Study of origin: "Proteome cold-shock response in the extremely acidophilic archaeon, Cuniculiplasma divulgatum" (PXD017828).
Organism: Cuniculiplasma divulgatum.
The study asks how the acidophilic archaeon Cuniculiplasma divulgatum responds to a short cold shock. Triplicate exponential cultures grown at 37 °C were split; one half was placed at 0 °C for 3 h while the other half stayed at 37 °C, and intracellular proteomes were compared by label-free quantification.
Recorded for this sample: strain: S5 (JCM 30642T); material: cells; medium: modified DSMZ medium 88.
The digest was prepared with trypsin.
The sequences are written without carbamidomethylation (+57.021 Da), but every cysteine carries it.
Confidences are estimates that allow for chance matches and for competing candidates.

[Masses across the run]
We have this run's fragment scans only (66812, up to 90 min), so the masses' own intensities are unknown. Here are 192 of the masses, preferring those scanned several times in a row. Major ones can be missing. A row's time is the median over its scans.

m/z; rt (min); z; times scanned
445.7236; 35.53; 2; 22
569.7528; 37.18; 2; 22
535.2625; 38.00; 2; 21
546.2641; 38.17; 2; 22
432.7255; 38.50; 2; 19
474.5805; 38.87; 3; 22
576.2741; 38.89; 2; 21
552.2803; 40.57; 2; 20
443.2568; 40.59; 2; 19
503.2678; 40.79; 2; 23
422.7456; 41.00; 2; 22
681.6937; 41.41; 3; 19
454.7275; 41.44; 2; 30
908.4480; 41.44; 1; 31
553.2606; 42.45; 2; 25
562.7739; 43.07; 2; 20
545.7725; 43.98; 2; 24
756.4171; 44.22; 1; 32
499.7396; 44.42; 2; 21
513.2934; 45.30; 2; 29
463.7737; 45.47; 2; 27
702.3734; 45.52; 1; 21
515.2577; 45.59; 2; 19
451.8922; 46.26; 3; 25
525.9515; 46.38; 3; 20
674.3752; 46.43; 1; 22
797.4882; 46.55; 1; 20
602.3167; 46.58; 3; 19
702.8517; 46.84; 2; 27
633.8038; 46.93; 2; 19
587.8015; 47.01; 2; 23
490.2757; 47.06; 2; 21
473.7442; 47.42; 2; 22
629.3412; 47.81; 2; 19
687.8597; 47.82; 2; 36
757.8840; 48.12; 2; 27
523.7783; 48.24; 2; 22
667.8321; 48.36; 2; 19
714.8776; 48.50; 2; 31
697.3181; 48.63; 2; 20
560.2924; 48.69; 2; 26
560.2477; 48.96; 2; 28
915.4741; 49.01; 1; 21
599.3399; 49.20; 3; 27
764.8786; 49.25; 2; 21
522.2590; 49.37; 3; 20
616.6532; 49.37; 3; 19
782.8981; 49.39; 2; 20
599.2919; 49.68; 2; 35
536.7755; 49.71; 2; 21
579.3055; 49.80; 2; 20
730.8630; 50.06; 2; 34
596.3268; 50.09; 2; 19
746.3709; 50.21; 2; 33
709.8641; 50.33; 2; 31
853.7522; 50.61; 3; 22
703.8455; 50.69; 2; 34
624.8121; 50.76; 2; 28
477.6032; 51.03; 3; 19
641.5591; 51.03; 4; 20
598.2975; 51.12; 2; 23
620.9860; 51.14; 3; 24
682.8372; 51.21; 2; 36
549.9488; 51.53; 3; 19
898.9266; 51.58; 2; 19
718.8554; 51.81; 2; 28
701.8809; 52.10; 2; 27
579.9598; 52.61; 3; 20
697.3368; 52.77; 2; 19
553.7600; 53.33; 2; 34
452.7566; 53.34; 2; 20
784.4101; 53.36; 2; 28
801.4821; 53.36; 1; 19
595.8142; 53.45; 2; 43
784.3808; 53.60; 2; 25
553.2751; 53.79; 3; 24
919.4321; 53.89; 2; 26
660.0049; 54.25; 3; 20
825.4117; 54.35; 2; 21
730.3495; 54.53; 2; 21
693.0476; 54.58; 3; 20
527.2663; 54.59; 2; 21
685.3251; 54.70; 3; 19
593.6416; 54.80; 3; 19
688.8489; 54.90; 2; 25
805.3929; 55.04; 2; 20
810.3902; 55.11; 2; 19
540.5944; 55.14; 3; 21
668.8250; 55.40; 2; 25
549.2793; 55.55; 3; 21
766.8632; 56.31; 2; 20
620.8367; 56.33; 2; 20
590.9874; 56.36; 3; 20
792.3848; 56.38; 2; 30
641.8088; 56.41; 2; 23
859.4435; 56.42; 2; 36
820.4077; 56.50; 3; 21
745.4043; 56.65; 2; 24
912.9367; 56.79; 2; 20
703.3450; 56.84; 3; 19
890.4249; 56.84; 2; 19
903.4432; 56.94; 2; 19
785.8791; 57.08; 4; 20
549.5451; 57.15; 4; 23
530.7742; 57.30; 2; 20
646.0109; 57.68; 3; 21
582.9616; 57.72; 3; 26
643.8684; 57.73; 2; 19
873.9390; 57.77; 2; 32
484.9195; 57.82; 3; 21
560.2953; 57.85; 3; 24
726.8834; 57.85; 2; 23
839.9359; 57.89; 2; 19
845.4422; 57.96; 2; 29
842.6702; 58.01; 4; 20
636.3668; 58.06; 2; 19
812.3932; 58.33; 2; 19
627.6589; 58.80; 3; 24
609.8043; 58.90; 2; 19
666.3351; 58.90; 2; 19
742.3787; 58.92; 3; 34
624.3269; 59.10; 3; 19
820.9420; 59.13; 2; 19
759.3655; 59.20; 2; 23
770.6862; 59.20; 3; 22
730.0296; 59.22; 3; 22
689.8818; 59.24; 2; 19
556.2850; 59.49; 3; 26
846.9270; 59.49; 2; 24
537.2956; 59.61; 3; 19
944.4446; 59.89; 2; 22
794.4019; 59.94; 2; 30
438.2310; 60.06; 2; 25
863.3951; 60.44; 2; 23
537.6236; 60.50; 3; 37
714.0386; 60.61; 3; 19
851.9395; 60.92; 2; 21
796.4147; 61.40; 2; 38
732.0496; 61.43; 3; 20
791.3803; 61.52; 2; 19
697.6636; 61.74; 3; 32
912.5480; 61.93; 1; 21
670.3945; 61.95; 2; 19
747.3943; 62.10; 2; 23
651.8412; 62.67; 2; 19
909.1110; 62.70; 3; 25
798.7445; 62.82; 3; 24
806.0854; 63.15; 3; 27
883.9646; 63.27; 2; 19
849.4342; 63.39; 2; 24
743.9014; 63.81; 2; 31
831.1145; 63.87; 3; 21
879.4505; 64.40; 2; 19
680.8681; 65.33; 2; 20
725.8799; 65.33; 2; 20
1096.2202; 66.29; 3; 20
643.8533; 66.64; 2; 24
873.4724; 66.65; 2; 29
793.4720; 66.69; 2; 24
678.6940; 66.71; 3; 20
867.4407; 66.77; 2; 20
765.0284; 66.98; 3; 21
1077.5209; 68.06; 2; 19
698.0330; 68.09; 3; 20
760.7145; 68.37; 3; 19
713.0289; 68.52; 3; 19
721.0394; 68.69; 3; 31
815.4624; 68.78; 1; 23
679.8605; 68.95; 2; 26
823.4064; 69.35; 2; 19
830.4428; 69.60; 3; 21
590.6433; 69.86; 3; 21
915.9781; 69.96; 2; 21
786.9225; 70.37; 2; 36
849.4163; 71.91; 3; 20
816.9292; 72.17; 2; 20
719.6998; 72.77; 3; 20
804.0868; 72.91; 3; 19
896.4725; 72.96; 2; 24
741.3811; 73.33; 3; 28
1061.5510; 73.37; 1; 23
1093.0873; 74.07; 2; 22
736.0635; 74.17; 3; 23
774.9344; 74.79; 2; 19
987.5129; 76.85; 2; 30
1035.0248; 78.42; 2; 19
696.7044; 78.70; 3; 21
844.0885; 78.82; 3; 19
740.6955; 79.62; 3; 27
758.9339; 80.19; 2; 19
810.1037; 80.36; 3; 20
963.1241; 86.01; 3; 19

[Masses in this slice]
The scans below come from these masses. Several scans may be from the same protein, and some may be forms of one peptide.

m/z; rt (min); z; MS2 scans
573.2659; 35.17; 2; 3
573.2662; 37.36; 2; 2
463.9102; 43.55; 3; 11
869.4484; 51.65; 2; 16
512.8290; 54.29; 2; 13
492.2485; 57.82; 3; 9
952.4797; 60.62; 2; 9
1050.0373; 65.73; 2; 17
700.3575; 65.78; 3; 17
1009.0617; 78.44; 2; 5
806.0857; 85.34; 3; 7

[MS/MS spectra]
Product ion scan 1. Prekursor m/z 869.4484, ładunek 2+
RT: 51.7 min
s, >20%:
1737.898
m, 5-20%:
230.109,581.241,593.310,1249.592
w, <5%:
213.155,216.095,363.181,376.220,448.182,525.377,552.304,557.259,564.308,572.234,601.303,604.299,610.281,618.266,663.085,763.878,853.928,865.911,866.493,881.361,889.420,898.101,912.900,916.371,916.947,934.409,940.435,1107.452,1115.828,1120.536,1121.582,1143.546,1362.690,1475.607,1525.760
Peaks accounted for: y3 = 363.181, y11 = 1120.536, y12 = 1249.592, y13 = 1362.690, y14 = 1525.760, b3 = 376.220
Candidate peptides:
#1 IVYIENDATATAISEK: 90%

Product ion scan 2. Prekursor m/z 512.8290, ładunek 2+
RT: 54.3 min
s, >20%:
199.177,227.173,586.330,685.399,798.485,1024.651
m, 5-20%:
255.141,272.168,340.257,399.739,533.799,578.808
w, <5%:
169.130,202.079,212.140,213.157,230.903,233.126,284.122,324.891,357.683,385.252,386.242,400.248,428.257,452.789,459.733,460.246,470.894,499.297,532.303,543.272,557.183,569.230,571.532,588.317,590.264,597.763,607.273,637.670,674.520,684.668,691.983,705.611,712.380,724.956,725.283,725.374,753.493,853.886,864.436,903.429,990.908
Peaks accounted for: y2 = 272.168, y3 = 385.252, y4 = 499.297, y5 = 586.330, y6 = 685.399, y7 = 798.485, y7(2+) = 399.739, b2 = 227.173, b3 = 340.257, b7 = 753.493, y2-NH3 = 255.141, a2 = 199.177, prec = 1024.651, SN internal = 202.079, IV internal = 213.157
Candidate peptides:
#1 ILIVSNIPR: 99%

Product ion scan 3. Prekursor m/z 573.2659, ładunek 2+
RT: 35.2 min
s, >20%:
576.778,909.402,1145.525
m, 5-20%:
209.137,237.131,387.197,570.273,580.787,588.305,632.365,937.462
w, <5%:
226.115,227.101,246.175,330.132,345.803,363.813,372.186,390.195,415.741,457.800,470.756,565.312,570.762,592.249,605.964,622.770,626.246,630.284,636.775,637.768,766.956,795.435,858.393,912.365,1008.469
Peaks accounted for: y4 = 390.195, y9 = 909.402, y10 = 1008.469, b2 = 237.131, y4-H2O = 372.186, y7-NH3 = 630.284, a2 = 209.137, prec = 1145.525
Candidate peptides:
#1 HVFDGAEAGDK: 90%

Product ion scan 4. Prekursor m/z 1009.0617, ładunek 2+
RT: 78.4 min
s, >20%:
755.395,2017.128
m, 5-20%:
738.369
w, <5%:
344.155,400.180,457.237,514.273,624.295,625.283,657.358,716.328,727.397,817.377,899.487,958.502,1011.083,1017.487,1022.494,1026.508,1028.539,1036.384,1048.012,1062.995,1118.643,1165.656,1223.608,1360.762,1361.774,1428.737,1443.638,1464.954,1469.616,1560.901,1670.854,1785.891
Peaks accounted for: y10 = 1118.643, y12 = 1360.762, y14 = 1560.901, b3 = 344.155, b4 = 457.237, b6 = 657.358, b8 = 899.487, prec = 2017.128, y12+i = 1361.774
Candidate peptides:
#1 TNQITVELSPLAVVLYEK: 60%
#2 none of these: 40%

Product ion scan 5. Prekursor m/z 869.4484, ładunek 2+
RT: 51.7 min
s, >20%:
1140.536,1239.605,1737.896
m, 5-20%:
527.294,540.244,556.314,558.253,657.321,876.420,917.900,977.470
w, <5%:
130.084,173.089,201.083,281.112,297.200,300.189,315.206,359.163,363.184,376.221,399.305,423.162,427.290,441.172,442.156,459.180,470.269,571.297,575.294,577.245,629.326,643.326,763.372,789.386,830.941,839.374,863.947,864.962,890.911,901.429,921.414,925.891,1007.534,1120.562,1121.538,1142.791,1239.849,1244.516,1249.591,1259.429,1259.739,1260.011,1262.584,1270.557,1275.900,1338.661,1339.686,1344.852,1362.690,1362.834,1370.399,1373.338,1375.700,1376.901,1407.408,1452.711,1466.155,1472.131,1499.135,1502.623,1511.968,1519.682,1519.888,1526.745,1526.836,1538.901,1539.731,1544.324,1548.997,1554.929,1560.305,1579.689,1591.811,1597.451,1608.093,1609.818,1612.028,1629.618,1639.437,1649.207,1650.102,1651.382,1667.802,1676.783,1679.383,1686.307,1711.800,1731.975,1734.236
The same precursor as scan 1 and at about the same time. The peaks in common include scan 1's b3, y3, y12 and y13.
Peaks accounted for: y3 = 363.184, y11 = 1120.562, y12 = 1249.591, y13 = 1362.690, y14(2+) = 763.372, b3 = 376.221, b13 = 1375.700, b15 = 1591.811, y1-NH3 = 130.084, b8-NH3 = 901.429, prec = 1737.896
Candidate peptides:
#1 IVYIENDATATAISEK: 90%

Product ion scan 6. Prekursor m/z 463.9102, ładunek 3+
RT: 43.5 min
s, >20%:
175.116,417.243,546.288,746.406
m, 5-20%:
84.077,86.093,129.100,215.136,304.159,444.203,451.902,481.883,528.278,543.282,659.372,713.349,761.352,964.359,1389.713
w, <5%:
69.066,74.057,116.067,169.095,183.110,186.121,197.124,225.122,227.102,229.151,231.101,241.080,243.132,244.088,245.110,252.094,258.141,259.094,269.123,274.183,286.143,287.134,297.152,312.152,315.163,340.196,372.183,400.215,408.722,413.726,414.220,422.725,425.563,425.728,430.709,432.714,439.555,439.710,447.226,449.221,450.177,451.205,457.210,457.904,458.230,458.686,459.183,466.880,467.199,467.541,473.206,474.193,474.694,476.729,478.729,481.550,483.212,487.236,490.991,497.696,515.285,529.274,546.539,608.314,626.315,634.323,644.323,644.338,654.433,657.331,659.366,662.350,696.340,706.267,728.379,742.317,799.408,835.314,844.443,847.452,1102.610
Peaks accounted for: y1 = 175.116, y2 = 304.159, y3 = 417.243, y4 = 546.288, y5 = 659.372, y6 = 746.406, y7 = 847.452, b2 = 186.121, b3 = 315.163, b4 = 444.203, b5 = 543.282, b6 = 644.323, b8 = 844.443, b8(2+) = 422.725, b9(2+) = 487.236, b11(2+) = 608.314, y2-NH3 = 287.134, y3-NH3 = 400.215, y4-H2O = 528.278, y9-H2O(2+) = 529.274, b2-NH3 = 169.095, b3-H2O = 297.152, b6-H2O = 626.315, b7-H2O = 713.349, b8-H2O(2+) = 413.726, b9-NH3(2+) = 478.729, a5 = 515.285, prec-H2O(3+) = 457.904, prec-NH3(3+) = 458.230, prec = 1389.713, IE-H2O internal = 225.122, EE-H2O internal = 241.080, IE internal = 243.132, EE internal = 259.094
Candidate peptides:
#1 GKEEVTSIEIER: 99%

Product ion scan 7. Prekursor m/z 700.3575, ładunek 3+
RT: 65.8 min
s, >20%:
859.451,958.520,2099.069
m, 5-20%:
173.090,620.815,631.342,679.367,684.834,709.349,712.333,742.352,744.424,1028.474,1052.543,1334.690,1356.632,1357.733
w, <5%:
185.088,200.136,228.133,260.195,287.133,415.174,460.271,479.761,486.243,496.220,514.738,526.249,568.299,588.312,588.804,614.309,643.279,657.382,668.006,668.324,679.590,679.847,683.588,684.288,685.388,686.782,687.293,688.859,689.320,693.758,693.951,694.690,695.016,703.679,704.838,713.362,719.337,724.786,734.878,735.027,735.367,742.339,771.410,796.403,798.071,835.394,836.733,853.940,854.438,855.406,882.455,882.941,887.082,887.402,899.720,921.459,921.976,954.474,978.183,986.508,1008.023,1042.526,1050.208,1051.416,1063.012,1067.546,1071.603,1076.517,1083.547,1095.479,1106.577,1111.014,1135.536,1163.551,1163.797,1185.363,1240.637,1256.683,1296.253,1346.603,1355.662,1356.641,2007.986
Peaks accounted for: y2 = 260.195, y4 = 460.271, y6 = 631.342, y7 = 744.424, y8 = 859.451, y9 = 958.520, y9(2+) = 479.761, y10 = 1071.603, y12 = 1256.683, y13 = 1357.733, y13(2+) = 679.367, b6 = 643.279, b7 = 742.339, b10 = 1028.474, b12 = 1240.637, b13 = 1355.662, y6-NH3 = 614.309, prec-NH3(3+) = 694.690, prec = 2099.069, TGQ internal = 287.133
Candidate peptides:
#1 LDEGPMVTGQLVDLGNAEIK: 99%

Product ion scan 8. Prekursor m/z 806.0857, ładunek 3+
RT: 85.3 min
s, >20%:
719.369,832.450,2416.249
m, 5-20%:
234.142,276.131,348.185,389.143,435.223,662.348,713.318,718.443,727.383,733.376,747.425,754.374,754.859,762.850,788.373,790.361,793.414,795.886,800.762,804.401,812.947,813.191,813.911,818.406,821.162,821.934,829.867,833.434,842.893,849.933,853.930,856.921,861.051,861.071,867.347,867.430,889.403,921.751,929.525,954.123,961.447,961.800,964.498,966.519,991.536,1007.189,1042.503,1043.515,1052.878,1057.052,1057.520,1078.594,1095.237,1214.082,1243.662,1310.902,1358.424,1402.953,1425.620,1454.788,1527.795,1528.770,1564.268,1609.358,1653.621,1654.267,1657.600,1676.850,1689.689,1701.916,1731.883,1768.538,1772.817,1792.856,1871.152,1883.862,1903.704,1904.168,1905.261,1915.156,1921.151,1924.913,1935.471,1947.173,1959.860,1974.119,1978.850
Peaks accounted for: y2 = 234.142, y3 = 348.185, y4 = 435.223, y7 = 662.348, y8 = 719.369, y9 = 832.450, y16(2+) = 818.406, y17-NH3 = 1731.883, prec = 2416.249
Candidate peptides:
#1 GVANLVNIFDPEAIMIGGGLSNSK: 90%

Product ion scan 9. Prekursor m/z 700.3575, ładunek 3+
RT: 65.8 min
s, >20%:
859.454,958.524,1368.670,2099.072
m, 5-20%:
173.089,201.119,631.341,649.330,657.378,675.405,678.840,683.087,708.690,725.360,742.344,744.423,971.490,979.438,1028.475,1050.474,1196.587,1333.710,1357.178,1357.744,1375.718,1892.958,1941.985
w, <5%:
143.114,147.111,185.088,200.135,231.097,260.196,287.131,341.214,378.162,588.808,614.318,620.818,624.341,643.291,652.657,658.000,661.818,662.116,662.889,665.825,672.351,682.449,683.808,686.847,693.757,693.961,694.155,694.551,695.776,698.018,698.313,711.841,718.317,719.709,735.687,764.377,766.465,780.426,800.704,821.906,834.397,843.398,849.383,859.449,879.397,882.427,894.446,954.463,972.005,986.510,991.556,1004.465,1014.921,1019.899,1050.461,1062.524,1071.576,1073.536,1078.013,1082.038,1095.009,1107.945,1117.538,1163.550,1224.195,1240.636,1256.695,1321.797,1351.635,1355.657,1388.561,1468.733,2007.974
Same precursor as scan 7 and at about the same time. Recurring here: that scan's b13, y2, y6, y7, y8, y9, y12 and y13.
Peaks accounted for: y1 = 147.111, y2 = 260.196, y6 = 631.341, y7 = 744.423, y8 = 859.454, y9 = 958.524, y12 = 1256.695, y13 = 1357.744, b7 = 742.344, b8 = 843.398, b10 = 1028.475, b12 = 1240.636, b13 = 1355.657, b14 = 1468.733, y6-NH3 = 614.318, prec = 2099.072
Candidate peptides:
#1 LDEGPMVTGQLVDLGNAEIK: 90%

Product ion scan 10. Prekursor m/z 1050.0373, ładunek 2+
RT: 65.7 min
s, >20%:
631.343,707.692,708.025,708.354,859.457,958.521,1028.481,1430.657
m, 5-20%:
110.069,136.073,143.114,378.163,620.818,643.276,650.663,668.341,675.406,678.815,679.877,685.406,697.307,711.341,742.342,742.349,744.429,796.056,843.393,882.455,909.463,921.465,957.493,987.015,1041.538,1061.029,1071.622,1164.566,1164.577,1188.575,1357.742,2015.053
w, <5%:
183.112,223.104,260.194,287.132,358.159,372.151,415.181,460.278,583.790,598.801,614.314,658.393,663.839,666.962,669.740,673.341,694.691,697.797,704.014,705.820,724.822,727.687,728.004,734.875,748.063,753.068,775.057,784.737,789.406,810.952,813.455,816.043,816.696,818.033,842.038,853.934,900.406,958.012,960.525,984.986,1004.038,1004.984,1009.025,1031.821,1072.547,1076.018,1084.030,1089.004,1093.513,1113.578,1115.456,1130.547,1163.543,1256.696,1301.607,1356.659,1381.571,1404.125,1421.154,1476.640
The same neutral mass as scan 7, at another charge and at about the same time. Shared peaks include scan 7's y4, y6, y7, y8, y9, y10, y12 and y13.
Peaks accounted for: y2 = 260.194, y4 = 460.278, y6 = 631.343, y7 = 744.429, y8 = 859.457, y9 = 958.521, y10 = 1071.622, y12 = 1256.696, y13 = 1357.742, b3 = 358.159, b4 = 415.181, b6 = 643.276, b7 = 742.342, b8 = 843.393, b9 = 900.406, b10 = 1028.481, y6-NH3 = 614.314, y19-NH3(2+) = 984.986, prec-NH3(2+) = 1041.538, GNAE internal = 372.151
Candidate peptides:
#1 LDEGPMVTGQLVDLGNAEIK: 99%

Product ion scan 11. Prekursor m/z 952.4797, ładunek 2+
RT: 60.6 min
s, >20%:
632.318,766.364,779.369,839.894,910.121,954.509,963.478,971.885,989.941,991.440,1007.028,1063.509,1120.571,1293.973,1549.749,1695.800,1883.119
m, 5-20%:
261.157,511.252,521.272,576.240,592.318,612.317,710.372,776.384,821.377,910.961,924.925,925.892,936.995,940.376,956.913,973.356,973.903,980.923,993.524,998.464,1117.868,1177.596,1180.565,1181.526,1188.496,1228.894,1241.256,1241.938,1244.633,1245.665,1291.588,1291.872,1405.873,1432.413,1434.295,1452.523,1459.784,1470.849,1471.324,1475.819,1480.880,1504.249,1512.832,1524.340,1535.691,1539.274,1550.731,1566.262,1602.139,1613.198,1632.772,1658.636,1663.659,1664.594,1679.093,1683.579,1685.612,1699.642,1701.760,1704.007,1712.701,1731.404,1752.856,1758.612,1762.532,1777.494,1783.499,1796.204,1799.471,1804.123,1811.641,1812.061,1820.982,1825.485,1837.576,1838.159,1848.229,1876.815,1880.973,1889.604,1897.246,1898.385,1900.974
Peaks accounted for: none
Candidate peptides: unknown

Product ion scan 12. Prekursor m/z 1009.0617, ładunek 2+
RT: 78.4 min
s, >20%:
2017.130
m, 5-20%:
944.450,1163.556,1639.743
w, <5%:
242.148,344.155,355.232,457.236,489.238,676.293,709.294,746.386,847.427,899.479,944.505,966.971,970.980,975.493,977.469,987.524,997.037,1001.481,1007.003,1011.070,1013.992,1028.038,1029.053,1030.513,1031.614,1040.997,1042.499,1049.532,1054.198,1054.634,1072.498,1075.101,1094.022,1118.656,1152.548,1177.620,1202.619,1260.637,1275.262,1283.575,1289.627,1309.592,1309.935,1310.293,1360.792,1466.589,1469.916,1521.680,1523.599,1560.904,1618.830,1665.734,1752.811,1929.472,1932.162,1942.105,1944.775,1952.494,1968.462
Peaks accounted for: y9 = 1031.614, y10 = 1118.656, y12 = 1360.792, y14 = 1560.904, b3 = 344.155, b4 = 457.236, b8 = 899.479, prec = 2017.130
Candidate peptides:
#1 TNQITVELSPLAVVLYEK: 90%

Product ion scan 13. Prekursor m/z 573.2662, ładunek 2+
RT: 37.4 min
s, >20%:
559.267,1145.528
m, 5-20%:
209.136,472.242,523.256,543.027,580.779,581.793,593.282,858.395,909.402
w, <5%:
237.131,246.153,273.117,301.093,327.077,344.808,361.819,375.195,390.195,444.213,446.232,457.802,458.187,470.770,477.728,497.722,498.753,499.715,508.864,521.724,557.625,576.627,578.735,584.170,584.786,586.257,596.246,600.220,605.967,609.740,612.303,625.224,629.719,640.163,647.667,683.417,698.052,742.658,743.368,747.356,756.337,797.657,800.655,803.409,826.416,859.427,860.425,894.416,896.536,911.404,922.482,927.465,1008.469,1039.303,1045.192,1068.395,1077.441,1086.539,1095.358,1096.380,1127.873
Same precursor as scan 3, but 2 min later. Shared peaks include that scan's y4, y9 and y10.
Peaks accounted for: y4 = 390.195, y9 = 909.402, y10 = 1008.469, b7 = 756.337, prec = 1145.528
Candidate peptides:
#1 HVFDGAEAGDK: 90%

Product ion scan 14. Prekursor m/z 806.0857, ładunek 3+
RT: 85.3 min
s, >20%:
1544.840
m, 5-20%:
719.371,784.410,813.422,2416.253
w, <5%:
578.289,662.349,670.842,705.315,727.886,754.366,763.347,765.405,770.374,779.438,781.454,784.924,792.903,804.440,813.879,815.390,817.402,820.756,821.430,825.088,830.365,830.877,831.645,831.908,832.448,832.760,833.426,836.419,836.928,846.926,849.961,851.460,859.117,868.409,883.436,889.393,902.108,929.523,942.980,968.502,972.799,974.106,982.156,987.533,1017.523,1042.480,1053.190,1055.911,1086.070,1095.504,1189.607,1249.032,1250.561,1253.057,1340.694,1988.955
Same precursor as scan 8 and at about the same time. Recurring here: scan 8's y7, y8 and y9.
Peaks accounted for: y7 = 662.349, y8 = 719.371, y9 = 832.448, b8 = 781.454, b13 = 1340.694, y21-H2O(2+) = 1086.070, prec = 2416.253
Candidate peptides:
#1 GVANLVNIFDPEAIMIGGGLSNSK: 60%
#2 none of these: 40%

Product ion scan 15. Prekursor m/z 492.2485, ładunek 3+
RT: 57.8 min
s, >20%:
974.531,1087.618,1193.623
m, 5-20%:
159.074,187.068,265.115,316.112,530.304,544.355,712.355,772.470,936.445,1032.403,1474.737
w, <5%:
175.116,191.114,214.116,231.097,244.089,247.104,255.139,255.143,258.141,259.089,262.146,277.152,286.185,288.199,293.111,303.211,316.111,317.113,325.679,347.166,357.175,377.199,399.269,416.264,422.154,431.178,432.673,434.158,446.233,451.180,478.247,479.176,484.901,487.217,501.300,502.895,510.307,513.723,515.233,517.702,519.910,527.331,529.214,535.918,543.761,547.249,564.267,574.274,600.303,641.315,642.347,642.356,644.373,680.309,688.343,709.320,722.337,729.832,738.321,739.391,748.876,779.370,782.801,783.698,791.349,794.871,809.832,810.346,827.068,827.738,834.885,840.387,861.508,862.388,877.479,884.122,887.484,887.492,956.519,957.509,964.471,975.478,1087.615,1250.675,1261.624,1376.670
Peaks accounted for: none
Candidate peptides: no peptide assigned

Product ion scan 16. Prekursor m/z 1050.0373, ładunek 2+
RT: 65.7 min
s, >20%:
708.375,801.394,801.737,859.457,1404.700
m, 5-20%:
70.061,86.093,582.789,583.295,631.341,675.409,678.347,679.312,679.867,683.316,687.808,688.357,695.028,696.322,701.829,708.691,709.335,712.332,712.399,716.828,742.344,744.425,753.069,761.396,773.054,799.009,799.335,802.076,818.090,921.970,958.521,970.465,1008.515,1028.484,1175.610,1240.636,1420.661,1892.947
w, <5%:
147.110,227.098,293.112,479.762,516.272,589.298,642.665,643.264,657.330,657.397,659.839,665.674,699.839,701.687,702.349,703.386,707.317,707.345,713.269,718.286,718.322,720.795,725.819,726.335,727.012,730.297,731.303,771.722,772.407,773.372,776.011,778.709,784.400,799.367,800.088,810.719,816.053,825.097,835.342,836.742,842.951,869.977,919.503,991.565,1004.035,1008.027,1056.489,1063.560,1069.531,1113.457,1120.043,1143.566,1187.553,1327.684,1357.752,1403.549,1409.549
The same precursor as scan 10 and at about the same time. The peaks in common include that scan's b6, b7, b10, y6, y7, y8, y9 and y13.
Peaks accounted for: y1 = 147.110, y6 = 631.341, y7 = 744.425, y8 = 859.457, y9 = 958.521, y13 = 1357.752, y16(2+) = 842.951, b6 = 643.264, b7 = 742.344, b10 = 1028.484, b12 = 1240.636
Candidate peptides:
#1 LDEGPMVTGQLVDLGNAEIK: 90%

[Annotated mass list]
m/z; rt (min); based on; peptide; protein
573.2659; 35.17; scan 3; HVFDGAEAGDK; ROK family protein (A0A1N5TIY8)
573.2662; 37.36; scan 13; HVFDGAEAGDK; ROK family protein (A0A1N5TIY8)
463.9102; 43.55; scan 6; GKEEVTSIEIER; Transcriptional regulator (A0A1N5V3K0)
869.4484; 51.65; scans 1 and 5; IVYIENDATATAISEK; ROK family protein (A0A1N5TIY8)
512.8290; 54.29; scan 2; ILIVSNIPR; Transcriptional regulator (A0A1N5V3K0)
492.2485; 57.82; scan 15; unassigned; -
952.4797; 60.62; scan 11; unassigned; -
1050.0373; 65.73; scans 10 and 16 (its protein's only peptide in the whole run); LDEGPMVTGQLVDLGNAEIK; Predicted nucleic-acid-binding protein containing a Zn-ribbon (A0A1N5SHF3) (rests on one peptide)
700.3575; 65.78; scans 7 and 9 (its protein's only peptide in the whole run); LDEGPMVTGQLVDLGNAEIK; Predicted nucleic-acid-binding protein containing a Zn-ribbon (A0A1N5SHF3) (rests on one peptide)
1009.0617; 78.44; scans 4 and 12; TNQITVELSPLAVVLYEK; ROK family protein (A0A1N5TIY8)
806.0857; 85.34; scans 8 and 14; GVANLVNIFDPEAIMIGGGLSNSK; ROK family protein (A0A1N5TIY8)

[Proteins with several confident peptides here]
- Scans 1, 3, 5, 8, 12 and 13: 4 peptides of ROK family protein (CPM_0583, A0A1N5TIY8). These scans cover residues 63-78, 176-186, 202-225 and 252-269 of its 292 residues. Scans 4 and 14 may belong here too.
- Scans 2 and 6: 2 peptides of Transcriptional regulator (CPM_1198, A0A1N5V3K0). These scans cover residues 13-21 and 32-43 of its 119 residues.